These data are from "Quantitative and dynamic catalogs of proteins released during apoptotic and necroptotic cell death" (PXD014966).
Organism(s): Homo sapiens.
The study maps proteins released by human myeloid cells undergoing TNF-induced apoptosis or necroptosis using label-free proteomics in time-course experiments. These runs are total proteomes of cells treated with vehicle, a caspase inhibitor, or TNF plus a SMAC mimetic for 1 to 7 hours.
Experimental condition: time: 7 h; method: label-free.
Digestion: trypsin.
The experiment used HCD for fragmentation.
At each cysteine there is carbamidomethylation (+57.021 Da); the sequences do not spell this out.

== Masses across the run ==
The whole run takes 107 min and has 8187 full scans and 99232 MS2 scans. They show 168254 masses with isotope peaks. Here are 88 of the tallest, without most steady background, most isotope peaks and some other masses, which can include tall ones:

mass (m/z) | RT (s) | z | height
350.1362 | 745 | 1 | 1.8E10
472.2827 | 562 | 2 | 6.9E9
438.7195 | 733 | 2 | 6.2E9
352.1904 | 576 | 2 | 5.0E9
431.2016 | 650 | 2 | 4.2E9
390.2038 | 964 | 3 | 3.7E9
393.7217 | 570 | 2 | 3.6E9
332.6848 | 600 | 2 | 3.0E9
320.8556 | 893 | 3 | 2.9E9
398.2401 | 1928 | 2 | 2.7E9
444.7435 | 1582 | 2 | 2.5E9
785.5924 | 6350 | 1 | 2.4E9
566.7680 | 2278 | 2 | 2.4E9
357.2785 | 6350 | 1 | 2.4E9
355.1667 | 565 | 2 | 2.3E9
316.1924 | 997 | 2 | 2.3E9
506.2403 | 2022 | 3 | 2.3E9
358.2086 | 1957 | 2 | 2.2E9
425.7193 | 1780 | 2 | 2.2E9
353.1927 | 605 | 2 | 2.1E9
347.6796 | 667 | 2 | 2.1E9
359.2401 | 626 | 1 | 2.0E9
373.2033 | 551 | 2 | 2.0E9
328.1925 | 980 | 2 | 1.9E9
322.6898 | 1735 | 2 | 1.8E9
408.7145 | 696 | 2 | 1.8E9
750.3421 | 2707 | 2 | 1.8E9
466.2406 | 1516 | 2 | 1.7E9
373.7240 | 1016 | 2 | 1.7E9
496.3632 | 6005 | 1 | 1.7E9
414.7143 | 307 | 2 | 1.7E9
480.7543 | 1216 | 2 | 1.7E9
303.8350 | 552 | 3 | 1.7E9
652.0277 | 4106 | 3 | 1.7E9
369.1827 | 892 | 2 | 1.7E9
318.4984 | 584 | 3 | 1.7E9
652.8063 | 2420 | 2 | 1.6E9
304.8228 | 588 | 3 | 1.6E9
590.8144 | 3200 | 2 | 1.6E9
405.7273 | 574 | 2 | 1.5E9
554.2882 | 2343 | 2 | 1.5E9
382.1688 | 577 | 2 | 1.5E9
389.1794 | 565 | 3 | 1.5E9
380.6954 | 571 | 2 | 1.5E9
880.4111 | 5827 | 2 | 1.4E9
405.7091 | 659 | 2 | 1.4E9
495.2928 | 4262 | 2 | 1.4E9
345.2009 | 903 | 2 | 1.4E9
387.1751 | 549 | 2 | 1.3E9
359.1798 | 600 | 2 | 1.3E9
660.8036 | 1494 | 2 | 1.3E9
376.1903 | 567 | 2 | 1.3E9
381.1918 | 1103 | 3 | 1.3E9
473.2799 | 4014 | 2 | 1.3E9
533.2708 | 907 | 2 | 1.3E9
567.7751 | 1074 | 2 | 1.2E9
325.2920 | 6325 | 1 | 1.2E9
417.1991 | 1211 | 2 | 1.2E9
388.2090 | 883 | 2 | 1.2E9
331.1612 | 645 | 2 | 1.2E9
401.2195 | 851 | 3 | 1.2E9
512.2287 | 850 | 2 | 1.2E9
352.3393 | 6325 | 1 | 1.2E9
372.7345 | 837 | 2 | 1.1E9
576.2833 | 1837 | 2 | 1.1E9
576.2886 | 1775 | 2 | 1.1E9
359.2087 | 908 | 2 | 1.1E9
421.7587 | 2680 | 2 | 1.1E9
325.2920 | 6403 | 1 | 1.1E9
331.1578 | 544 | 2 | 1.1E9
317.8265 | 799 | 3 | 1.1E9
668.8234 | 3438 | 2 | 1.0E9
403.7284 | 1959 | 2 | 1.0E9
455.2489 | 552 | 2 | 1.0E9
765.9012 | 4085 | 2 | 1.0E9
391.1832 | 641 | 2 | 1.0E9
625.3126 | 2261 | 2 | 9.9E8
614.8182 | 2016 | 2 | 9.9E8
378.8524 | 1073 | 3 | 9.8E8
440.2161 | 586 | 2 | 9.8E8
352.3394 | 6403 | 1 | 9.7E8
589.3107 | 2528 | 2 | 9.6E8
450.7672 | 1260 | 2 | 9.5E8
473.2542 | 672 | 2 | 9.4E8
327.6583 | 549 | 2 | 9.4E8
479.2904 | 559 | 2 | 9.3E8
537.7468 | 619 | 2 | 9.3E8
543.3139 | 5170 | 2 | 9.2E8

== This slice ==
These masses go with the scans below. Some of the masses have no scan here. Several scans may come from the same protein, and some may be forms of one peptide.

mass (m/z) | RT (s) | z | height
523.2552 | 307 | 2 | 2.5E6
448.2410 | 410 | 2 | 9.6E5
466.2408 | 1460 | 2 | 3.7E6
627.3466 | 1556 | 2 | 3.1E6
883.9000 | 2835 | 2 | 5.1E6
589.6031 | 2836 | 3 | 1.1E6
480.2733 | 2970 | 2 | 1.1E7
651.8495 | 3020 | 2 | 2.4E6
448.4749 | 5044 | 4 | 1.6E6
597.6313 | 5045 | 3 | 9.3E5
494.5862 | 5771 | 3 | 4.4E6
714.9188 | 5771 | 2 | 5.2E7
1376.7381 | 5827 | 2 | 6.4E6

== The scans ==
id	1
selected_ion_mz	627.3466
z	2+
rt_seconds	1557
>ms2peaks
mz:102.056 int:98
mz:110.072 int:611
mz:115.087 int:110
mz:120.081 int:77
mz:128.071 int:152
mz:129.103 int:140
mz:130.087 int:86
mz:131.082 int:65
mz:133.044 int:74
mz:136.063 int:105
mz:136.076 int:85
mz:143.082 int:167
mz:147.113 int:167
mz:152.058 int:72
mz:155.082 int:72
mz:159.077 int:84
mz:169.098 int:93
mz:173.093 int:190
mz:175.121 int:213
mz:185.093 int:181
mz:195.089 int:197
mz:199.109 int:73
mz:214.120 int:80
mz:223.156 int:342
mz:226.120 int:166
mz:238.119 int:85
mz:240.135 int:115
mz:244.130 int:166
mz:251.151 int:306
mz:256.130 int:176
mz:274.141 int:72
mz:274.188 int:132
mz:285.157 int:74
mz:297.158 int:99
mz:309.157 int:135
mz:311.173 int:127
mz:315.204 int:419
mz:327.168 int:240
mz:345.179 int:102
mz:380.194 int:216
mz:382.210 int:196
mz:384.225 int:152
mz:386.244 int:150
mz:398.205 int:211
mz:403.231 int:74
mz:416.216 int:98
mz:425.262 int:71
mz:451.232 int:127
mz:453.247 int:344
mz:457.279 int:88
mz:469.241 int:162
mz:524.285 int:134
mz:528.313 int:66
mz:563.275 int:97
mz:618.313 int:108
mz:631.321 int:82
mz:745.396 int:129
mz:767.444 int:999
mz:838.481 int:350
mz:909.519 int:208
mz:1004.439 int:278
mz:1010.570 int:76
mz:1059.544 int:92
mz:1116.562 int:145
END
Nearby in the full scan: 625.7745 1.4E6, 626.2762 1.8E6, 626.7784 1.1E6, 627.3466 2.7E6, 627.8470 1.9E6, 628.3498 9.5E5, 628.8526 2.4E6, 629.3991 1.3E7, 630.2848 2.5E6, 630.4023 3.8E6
Candidates:
1. AATTAAPAAAAAPAK 99%
Source protein: Large ribosomal subunit protein uL10 (RPLP0, P05388)
Peak assignments: 115.087 a2+, 129.103 y1-H2O+, 130.087 y1-NH3+, 143.082 b2+, 147.113 y1+, 214.120 internal AAA, 226.120 b3-H2O+, 240.135 internal AAP, 244.130 b3+, 256.130 internal ATT-H2O, 274.141 internal ATT, 285.157 internal AAAA, 311.173 internal AAPA, 315.204 y3+, 327.168 b4-H2O+, 345.179 b4+, 382.210 internal PAAAA, 384.225 y9++, 386.244 y4+, 398.205 b5-H2O+, 416.216 b5+, 453.247 internal PAAAAA, 457.279 y5+, 469.241 b6-H2O+, 528.313 y6+, 767.444 y9+, 838.481 y10+, 909.519 y11+, 1010.570 y12+

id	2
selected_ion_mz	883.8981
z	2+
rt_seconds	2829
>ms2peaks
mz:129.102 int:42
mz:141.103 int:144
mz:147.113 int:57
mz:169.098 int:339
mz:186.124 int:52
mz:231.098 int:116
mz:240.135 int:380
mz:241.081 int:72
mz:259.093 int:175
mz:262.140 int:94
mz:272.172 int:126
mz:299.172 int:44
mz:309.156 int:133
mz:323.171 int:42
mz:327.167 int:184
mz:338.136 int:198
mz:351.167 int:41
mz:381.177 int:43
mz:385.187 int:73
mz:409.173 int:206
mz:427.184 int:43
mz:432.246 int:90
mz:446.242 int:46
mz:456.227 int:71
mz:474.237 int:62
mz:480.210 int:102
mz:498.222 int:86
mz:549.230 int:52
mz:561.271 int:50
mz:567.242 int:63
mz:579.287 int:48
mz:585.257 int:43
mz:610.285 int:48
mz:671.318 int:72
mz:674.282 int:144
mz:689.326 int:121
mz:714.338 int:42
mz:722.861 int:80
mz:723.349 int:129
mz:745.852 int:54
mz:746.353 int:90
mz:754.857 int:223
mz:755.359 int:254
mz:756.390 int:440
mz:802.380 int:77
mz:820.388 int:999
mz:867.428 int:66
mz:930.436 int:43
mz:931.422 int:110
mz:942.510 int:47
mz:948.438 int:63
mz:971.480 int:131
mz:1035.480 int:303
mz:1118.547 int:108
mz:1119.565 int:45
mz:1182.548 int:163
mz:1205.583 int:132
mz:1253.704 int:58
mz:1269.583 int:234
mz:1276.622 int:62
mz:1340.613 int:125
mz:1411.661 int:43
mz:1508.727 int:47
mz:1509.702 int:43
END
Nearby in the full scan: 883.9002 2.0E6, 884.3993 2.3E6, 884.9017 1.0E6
Candidates:
1. EEPAASFSQPGSM[+15.9949]GLDK 99%
Source protein: Multiple coagulation factor deficiency protein 2 (MCFD2, Q8NI22)
Peak assignments: 129.102 y1-H2O+, 141.103 internal PA-CO, 147.113 y1+, 169.098 internal PA, 231.098 a2+, 240.135 internal PAA, 241.081 b2-H2O+, 259.093 b2+, 262.140 y2+, 327.167 internal PAAS, 338.136 b3-H2O+, 409.173 b4-H2O+, 427.184 b4+, 432.246 y4+, 474.237 internal PAASF, 480.210 b5-H2O+, 498.222 b5+, 561.271 y5-H2O+, 567.242 b6-H2O+, 579.287 y5+, 585.257 b6+, 722.861 y15-CH4SO++, 745.852 y15-H2O++, 746.353 y15-H2O++ M+1, 754.857 y15++, 755.359 y15++ M+1, 756.390 y8-CH4SO+, 802.380 y8-H2O+, 820.388 y8+, 930.436 y9-H2O+, 931.422 y9-NH3+, 971.480 y10-CH4SO+, 1035.480 y10+, 1118.547 y11-CH4SO+, 1182.548 y11+, 1205.583 y12-CH4SO+, 1269.583 y12+, 1276.622 y13-CH4SO+, 1340.613 y13+, 1411.661 y14+

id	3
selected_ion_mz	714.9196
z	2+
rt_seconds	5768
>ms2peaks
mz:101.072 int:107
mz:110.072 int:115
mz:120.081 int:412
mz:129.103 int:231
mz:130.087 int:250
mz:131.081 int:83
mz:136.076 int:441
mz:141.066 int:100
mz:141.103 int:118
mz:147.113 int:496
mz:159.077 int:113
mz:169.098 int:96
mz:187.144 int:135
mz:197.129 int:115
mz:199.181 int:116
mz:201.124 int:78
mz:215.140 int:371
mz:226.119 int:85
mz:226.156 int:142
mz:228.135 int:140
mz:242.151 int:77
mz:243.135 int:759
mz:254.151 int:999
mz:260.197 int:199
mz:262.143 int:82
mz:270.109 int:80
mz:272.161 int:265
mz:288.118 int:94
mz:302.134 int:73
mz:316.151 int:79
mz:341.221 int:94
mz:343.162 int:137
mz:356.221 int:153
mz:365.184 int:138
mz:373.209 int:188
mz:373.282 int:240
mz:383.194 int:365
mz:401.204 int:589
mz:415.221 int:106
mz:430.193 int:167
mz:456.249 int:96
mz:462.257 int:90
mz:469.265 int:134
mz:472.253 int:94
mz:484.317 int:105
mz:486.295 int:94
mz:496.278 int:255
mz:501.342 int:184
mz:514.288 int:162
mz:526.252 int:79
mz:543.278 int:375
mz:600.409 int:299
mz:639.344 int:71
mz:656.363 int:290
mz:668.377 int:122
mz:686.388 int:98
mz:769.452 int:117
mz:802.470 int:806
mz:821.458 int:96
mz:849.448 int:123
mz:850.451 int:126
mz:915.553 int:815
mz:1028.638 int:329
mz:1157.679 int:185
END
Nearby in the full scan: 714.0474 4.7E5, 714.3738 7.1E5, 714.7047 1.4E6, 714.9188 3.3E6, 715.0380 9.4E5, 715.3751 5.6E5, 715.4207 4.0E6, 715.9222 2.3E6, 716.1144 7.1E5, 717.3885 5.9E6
Candidates:
1. GTIEILSDVQLIK 99%
Source protein: Large ribosomal subunit protein uL10 (RPLP0, P05388) (or a close relative)
Peak assignments: 101.072 immonium Q, 129.103 y1-H2O+, 130.087 y1-NH3+, 131.081 a2+, 141.066 b2-H2O+, 147.113 y1+, 159.077 b2+, 187.144 internal TI-CO, 197.129 internal TI-H2O, 201.124 internal LS, 215.140 internal TI, 228.135 internal VQ, 242.151 internal QL, 243.135 internal IE, 254.151 b3-H2O+, 260.197 y2+, 272.161 b3+, 302.134 internal SDV, 316.151 internal LSD, 341.221 internal VQL, 343.162 internal DVQ, 356.221 internal IEI, 373.209 a4+, 373.282 y3+, 383.194 b4-H2O+, 401.204 b4+, 415.221 internal LSDV, 430.193 internal SDVQ, 456.249 internal DVQL, 484.317 y4-NH3+, 486.295 a5+, 496.278 b5-H2O+, 501.342 y4+, 514.288 b5+, 600.409 y5+, 802.470 y7+, 915.553 y8+, 1028.638 y9+, 1157.679 y10+
Another precursor seems to contribute: VRTDITYPAGFMDVISIDK, 3+, precursor 714.37. Ions: 262.143 y2+, 462.257 y4+, 472.253 b4+, 686.388 b6+, 849.448 b7+

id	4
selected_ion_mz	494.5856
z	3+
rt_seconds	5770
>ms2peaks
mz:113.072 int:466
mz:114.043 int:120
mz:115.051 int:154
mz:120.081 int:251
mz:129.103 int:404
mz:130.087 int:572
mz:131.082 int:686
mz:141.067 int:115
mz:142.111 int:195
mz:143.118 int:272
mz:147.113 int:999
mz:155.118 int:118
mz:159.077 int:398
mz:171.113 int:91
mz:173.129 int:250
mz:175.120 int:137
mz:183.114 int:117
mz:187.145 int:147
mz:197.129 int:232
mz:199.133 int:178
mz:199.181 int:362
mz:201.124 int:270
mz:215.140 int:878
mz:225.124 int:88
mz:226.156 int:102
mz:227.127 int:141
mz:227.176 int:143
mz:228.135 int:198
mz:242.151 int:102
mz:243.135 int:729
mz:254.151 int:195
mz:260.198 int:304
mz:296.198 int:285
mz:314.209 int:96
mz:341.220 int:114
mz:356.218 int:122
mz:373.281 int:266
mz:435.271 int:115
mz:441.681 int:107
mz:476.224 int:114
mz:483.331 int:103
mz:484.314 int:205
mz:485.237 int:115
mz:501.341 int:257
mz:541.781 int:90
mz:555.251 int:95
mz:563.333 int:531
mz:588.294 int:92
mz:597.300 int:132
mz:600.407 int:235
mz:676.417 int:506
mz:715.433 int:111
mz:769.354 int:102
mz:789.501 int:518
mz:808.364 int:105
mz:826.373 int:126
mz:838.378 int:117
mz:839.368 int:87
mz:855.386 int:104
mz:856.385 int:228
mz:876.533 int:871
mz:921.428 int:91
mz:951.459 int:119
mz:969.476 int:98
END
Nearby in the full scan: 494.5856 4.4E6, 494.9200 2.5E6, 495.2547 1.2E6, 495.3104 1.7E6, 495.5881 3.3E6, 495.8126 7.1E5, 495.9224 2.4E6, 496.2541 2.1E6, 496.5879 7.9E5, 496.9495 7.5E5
Relative to scan 3, the neutral mass is about 52.91 Da heavier. Shared peaks include scan 3's b2+, y1+, y2+, y3+, y4+ and y5+. Moved by the same mass: that scan's y7+ to 855.386.
Candidates:
1. GTIEILSDVQLIK with an iron(III) ion in place of three protons (+52.911 Da) (unlocalised) 90%
Source protein: Large ribosomal subunit protein uL10 (RPLP0, P05388) (or a close relative)
Peak assignments: 129.103 y1-H2O+, 130.087 y1-NH3+, 131.082 a2+, 141.067 b2-H2O+, 147.113 y1+, 159.077 b2+, 187.145 y3++, 254.151 b3-H2O+, 260.198 y2+, 296.198 internal ILS-H2O, 314.209 internal ILS, 341.220 internal VQL, 356.218 internal IEI, 373.281 y3+, 476.224 y8-NH3++, 483.331 y4-H2O+, 484.314 y4-NH3+, 501.341 y4+, 600.407 y5+, 855.386 y7+

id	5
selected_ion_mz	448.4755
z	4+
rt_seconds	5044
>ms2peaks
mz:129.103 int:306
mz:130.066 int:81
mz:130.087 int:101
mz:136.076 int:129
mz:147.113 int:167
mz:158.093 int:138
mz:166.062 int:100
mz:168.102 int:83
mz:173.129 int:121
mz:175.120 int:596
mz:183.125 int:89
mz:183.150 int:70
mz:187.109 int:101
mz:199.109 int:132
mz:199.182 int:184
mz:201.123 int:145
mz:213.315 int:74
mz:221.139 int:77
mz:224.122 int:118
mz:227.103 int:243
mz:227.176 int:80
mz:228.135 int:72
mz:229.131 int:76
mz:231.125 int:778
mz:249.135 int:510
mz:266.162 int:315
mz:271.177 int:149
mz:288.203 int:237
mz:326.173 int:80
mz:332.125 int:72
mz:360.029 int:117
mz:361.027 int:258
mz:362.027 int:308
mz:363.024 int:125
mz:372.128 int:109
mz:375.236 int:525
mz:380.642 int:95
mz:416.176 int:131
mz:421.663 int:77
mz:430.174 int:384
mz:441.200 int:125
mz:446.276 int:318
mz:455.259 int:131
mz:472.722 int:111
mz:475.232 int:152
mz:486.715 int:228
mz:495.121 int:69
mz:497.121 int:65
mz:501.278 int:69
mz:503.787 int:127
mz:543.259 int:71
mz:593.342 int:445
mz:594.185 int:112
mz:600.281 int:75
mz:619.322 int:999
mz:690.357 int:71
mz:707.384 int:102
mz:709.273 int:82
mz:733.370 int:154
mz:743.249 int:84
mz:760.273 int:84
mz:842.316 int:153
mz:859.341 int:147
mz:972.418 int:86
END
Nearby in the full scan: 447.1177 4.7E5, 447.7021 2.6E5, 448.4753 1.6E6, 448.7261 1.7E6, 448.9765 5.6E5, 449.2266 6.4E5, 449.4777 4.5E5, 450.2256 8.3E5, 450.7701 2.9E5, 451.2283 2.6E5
Candidates:
1. KHPEVDVLINFASLR and an iron(III) ion in place of three protons (+52.911 Da), position not fixed by the fragments 90%
Source protein: ATP-citrate synthase (ACLY, P53396)
Peak assignments: 158.093 y1-NH3+, 175.120 y1+, 249.135 b2-NH3+, 266.162 b2+, 271.177 y2-NH3+, 288.203 y2+, 326.173 internal PEV, 375.236 y3+, 446.276 y4+, 475.232 b4-NH3+, 593.342 y5+, 690.357 y6-NH3+, 707.384 y6+

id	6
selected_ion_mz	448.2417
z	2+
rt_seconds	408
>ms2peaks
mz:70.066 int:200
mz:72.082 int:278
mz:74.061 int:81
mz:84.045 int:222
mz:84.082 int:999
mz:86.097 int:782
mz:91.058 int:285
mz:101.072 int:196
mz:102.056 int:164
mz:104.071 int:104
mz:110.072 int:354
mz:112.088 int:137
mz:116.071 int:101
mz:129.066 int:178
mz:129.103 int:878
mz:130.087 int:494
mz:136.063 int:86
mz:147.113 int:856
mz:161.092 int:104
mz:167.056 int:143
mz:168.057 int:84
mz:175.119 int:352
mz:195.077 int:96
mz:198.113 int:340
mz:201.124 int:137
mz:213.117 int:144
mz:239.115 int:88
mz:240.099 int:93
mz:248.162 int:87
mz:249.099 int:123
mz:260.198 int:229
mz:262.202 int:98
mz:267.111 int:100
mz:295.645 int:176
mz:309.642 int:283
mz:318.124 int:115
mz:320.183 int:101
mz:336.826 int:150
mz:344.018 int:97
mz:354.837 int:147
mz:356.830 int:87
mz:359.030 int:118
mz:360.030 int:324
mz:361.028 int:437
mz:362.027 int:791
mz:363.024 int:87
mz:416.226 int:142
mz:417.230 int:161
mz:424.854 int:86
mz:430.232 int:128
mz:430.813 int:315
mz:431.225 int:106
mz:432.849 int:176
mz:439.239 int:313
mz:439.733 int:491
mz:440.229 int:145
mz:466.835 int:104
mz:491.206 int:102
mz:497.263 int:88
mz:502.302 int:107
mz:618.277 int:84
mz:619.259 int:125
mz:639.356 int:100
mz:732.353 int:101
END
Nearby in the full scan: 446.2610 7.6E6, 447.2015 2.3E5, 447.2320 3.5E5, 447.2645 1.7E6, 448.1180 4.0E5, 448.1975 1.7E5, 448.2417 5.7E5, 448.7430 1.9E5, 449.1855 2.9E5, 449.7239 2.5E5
Candidates:
1. QQHNQLK 95%
Source protein: Rab GTPase-binding effector protein 1 (RABEP1, Q15276)
Peak assignments: 84.045 immonium Q-NH3, 84.082 immonium K-NH3, 86.097 immonium L/I, 101.072 a1+, 110.072 immonium H, 129.103 y1-H2O+, 130.087 y1-NH3+, 147.113 y1+, 239.115 b2-H2O+, 240.099 b2-NH3+, 260.198 y2+, 309.642 b5-H2O++, 320.183 y5++, 439.239 parent-H2O++, 439.733 parent-NH3++, 491.206 b4-NH3+, 502.302 y4+, 618.277 b5-H2O+, 619.259 b5-NH3+, 639.356 y5+, 732.353 b6-NH3+

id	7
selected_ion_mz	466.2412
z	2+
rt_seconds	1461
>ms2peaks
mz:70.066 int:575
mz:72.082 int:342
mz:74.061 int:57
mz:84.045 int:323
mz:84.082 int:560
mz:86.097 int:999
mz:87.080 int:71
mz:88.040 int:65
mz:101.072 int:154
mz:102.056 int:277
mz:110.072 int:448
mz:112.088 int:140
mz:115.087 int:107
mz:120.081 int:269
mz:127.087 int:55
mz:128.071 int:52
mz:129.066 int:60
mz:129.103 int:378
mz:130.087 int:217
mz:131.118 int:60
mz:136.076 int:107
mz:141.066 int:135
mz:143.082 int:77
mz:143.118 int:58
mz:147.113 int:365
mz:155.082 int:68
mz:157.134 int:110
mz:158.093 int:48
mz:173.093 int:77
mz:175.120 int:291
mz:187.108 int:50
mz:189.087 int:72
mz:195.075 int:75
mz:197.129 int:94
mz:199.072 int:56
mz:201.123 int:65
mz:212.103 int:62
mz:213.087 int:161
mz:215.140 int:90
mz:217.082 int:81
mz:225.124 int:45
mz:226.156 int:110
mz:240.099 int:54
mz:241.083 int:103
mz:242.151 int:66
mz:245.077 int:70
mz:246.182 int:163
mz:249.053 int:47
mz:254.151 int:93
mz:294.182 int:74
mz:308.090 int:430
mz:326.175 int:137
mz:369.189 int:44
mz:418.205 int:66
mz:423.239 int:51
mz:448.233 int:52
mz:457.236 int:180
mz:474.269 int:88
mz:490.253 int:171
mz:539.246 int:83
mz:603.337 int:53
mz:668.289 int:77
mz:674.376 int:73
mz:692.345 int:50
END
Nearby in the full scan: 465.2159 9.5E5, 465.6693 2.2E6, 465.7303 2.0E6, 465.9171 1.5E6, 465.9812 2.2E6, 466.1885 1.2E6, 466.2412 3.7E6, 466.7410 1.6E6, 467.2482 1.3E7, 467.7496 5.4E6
Candidates:
1. QEAIDEVK 99%
Source protein: Rab GTPase-binding effector protein 1 (RABEP1, Q15276)
Peak assignments: 72.082 immonium V, 84.045 immonium E-H2O, 84.082 immonium K-NH3, 86.097 immonium L/I, 88.040 immonium D, 101.072 a1+, 102.056 immonium E, 129.103 y1-H2O+, 130.087 y1-NH3+, 147.113 y1+, 240.099 b2-H2O+, 241.083 b2-NH3+, 246.182 y2+, 457.236 parent-H2O++, 490.253 y4+, 539.246 b5-H2O+, 603.337 y5+, 668.289 b6-H2O+, 674.376 y6+

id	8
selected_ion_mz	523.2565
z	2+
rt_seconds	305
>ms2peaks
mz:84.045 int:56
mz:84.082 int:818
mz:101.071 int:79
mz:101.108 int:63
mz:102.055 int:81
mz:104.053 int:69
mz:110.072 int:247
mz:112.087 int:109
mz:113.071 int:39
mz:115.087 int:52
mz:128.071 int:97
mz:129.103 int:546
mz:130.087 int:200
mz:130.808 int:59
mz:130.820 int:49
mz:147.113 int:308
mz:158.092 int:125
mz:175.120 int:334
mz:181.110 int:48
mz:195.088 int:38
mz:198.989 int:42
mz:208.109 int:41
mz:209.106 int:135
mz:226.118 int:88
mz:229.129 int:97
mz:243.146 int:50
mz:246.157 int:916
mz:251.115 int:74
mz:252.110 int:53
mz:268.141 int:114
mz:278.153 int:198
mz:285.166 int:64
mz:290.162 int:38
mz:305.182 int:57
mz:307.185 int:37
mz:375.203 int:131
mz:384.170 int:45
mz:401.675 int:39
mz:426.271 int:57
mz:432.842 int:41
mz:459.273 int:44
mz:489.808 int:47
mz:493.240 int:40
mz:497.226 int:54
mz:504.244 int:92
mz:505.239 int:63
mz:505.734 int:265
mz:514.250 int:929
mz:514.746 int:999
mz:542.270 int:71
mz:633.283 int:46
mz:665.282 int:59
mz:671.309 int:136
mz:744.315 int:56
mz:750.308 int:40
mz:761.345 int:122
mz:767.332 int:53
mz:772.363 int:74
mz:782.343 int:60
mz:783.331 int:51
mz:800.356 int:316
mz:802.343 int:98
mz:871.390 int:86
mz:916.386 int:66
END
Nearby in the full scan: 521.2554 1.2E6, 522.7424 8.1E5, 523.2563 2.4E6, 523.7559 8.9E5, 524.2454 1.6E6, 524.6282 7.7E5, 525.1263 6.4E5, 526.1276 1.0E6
Candidates:
1. QRQEEEAR 99%
Source protein: 26S proteasome non-ATPase regulatory subunit 4 (PSMD4, P55036) (or a close relative)
Peak assignments: 84.045 immonium E-H2O, 101.071 a1+, 102.055 immonium E, 112.087 immonium R-NH3, 158.092 y1-NH3+, 175.120 y1+, 229.129 y2-NH3+, 246.157 y2+, 268.141 b2-NH3+, 285.166 b2+, 375.203 y3+, 504.244 y4+, 514.250 parent-H2O++, 514.746 parent-NH3++, 542.270 b4+, 633.283 y5+, 671.309 b5+, 744.315 y6-NH3+, 761.345 y6+, 772.363 a6+, 782.343 b6-H2O+, 783.331 b6-NH3+, 800.356 b6+, 871.390 b7+
Another precursor seems to contribute: KNHEEEMK, 2+, precursor 522.74. Ions: 147.113 y1+, 243.146 b2+, 278.153 y2+, 665.282 y5+, 767.332 b6+, 802.343 y6+, 916.386 y7+

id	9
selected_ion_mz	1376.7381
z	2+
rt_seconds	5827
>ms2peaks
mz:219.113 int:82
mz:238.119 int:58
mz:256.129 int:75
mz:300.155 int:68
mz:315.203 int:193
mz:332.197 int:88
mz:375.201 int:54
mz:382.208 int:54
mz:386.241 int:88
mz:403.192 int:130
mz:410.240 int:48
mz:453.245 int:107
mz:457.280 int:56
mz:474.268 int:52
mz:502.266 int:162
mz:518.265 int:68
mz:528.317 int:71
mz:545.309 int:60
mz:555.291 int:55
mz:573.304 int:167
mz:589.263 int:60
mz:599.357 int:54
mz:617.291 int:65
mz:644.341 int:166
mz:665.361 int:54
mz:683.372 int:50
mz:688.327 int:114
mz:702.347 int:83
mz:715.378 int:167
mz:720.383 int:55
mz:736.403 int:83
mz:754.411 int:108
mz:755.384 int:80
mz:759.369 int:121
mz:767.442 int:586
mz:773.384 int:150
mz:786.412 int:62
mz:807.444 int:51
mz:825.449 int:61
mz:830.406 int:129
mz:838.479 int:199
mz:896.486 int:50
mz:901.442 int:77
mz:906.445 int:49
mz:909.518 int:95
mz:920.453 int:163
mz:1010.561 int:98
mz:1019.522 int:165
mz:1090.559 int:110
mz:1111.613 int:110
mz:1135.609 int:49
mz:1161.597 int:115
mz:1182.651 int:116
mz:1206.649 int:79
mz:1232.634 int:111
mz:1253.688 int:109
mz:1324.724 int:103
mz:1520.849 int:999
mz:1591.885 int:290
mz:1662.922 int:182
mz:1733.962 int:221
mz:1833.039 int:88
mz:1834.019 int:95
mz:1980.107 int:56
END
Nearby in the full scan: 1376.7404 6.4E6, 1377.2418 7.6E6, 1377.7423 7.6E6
Against scan 1, the neutral mass is about 1498.78 Da heavier. Recurring here: scan 1's y3+, y4+, y5+, y6+, y9+, y10+, y11+ and y12+.
Candidates:
1. AFLADPSAFVAAAPVAAATTAAPAAAAAPAK 99%
Source protein: Large ribosomal subunit protein uL10 (RPLP0, P05388)
Peak assignments: 219.113 b2+, 238.119 internal PSA-H2O, 256.129 internal PSA, 300.155 internal LAD, 315.203 y3+, 332.197 b3+, 382.208 internal PAAAA, 386.241 y4+, 410.240 internal PVAAA, 453.245 internal PAAAAA, 457.280 y5+, 502.266 internal PSAFV, 518.265 b5+, 528.317 y6+, 573.304 internal PSAFVA, 599.357 y7+, 702.347 b7+, 767.442 y9+, 773.384 b8+, 838.479 y10+, 909.518 y11+, 920.453 b9+, 1010.561 y12+, 1019.522 b10+, 1090.559 b11+, 1111.613 y13+, 1161.597 b12+, 1182.651 y14+, 1232.634 b13+, 1253.688 y15+, 1324.724 y16+, 1520.849 y18+, 1591.885 y19+, 1662.922 y20+, 1733.962 y21+, 1833.039 y22+, 1980.107 y23+

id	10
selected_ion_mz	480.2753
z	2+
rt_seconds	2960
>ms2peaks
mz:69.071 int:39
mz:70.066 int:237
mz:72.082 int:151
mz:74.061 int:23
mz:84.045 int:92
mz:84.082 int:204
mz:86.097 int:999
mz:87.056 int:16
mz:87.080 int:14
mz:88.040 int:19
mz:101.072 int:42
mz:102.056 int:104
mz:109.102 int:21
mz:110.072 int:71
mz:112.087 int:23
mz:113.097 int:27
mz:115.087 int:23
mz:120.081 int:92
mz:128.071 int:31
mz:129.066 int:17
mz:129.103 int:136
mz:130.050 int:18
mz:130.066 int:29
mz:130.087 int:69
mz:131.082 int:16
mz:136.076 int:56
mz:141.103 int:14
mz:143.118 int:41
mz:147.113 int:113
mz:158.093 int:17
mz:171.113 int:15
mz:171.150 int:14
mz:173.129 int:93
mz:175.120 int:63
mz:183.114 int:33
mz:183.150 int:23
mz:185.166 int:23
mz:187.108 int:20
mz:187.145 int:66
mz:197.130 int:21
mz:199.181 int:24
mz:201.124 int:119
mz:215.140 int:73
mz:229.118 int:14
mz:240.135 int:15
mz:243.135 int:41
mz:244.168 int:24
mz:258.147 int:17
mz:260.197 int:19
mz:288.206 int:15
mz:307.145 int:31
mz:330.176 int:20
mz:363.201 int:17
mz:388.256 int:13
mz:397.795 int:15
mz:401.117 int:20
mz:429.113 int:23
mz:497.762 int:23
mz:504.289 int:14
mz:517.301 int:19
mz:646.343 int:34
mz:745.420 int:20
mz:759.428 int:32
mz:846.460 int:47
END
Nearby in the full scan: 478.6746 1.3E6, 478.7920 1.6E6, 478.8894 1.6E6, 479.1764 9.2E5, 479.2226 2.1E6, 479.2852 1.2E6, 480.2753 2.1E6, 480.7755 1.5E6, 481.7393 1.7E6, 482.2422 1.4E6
Candidates:
1. ISLEEQLK 99%
Source protein: Rab GTPase-binding effector protein 1 (RABEP1, Q15276)
Peak assignments: 84.045 immonium E-H2O, 84.082 immonium K-NH3, 86.097 immonium L/I, 101.072 immonium Q, 102.056 immonium E, 129.103 y1-H2O+, 130.087 y1-NH3+, 147.113 y1+, 173.129 a2+, 183.114 b2-H2O+, 201.124 b2+, 215.140 internal LE-CO, 243.135 internal LE, 260.197 y2+, 388.256 y3+, 517.301 y4+, 646.343 y5+, 759.428 y6+, 846.460 y7+

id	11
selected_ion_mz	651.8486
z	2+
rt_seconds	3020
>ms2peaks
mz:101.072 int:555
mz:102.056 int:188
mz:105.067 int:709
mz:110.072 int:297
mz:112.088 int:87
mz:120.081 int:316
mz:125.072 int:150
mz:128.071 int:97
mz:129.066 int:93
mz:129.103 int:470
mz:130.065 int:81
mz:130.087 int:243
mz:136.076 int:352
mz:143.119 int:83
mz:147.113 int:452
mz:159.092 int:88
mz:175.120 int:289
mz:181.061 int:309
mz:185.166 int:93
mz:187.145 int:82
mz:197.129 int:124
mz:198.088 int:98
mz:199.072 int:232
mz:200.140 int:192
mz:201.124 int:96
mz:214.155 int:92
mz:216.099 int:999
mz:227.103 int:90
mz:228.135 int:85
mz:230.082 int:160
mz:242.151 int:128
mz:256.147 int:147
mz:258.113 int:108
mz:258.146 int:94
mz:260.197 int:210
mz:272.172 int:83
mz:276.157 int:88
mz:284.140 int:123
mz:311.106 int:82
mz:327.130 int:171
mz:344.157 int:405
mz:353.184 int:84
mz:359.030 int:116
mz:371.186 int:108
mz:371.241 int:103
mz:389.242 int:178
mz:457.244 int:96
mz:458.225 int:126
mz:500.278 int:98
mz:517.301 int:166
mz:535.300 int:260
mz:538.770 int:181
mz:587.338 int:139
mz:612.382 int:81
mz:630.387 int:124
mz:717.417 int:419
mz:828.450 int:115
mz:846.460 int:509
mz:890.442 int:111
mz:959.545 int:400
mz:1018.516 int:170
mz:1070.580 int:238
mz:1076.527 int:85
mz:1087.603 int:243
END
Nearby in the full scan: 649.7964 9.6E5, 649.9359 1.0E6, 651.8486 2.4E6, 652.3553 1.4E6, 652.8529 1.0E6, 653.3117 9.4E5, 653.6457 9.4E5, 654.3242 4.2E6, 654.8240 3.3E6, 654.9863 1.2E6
Candidates:
1. SQQLESLQEIK 99%
Source protein: Rab GTPase-binding effector protein 1 (RABEP1, Q15276)
Peak assignments: 101.072 immonium Q, 102.056 immonium E, 129.103 y1-H2O+, 130.087 y1-NH3+, 147.113 y1+, 198.088 b2-H2O+, 199.072 b2-NH3+, 201.124 internal SL, 214.155 internal QL-CO, 216.099 b2+, 242.151 internal QL, 260.197 y2+, 327.130 b3-NH3+, 344.157 b3+, 389.242 y3+, 457.244 b4+, 458.225 internal QLES, 500.278 y4-NH3+, 517.301 y4+, 535.300 y9-H2O++, 630.387 y5+, 717.417 y6+, 828.450 y7-H2O+, 846.460 y7+, 959.545 y8+, 1070.580 y9-NH3+, 1087.603 y9+

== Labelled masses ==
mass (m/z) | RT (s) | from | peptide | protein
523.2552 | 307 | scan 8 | QRQEEEAR | PSMD4 (or a close relative)
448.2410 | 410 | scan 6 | QQHNQLK | RABEP1
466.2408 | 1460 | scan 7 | QEAIDEVK | RABEP1
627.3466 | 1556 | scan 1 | AATTAAPAAAAAPAK | RPLP0
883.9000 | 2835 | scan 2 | EEPAASFSQPGSM[+15.9949]GLDK | MCFD2
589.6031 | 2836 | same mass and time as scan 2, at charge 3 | EEPAASFSQPGSM[+15.9949]GLDK | MCFD2
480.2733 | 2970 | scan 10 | ISLEEQLK | RABEP1
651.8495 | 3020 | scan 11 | SQQLESLQEIK | RABEP1
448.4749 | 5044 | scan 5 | KHPEVDVLINFASLR + an iron(III) ion in place of three protons (+52.911 Da) (site open) | ACLY
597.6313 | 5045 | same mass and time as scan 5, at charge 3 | KHPEVDVLINFASLR and an iron(III) ion in place of three protons (+52.911 Da), position not fixed by the fragments | ACLY
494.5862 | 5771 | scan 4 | GTIEILSDVQLIK plus an iron(III) ion in place of three protons (+52.911 Da), site not determined | RPLP0 (or a close relative)
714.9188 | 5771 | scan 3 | GTIEILSDVQLIK | RPLP0 (or a close relative)
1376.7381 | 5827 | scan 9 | AFLADPSAFVAAAPVAAATTAAPAAAAAPAK | RPLP0

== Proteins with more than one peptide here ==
- Scans 1, 3, 4 and 9: 3 peptides of Large ribosomal subunit protein uL10 (RPLP0, P05388). These scans cover residues 150-162 and 267-297 of its 317 residues. 1 of the peptides could also come from a close relative.
- Scans 6, 7, 10 and 11: 4 peptides of Rab GTPase-binding effector protein 1 (RABEP1, Q15276). These scans cover residues 100-107, 271-277 and 766-784 of its 862 residues.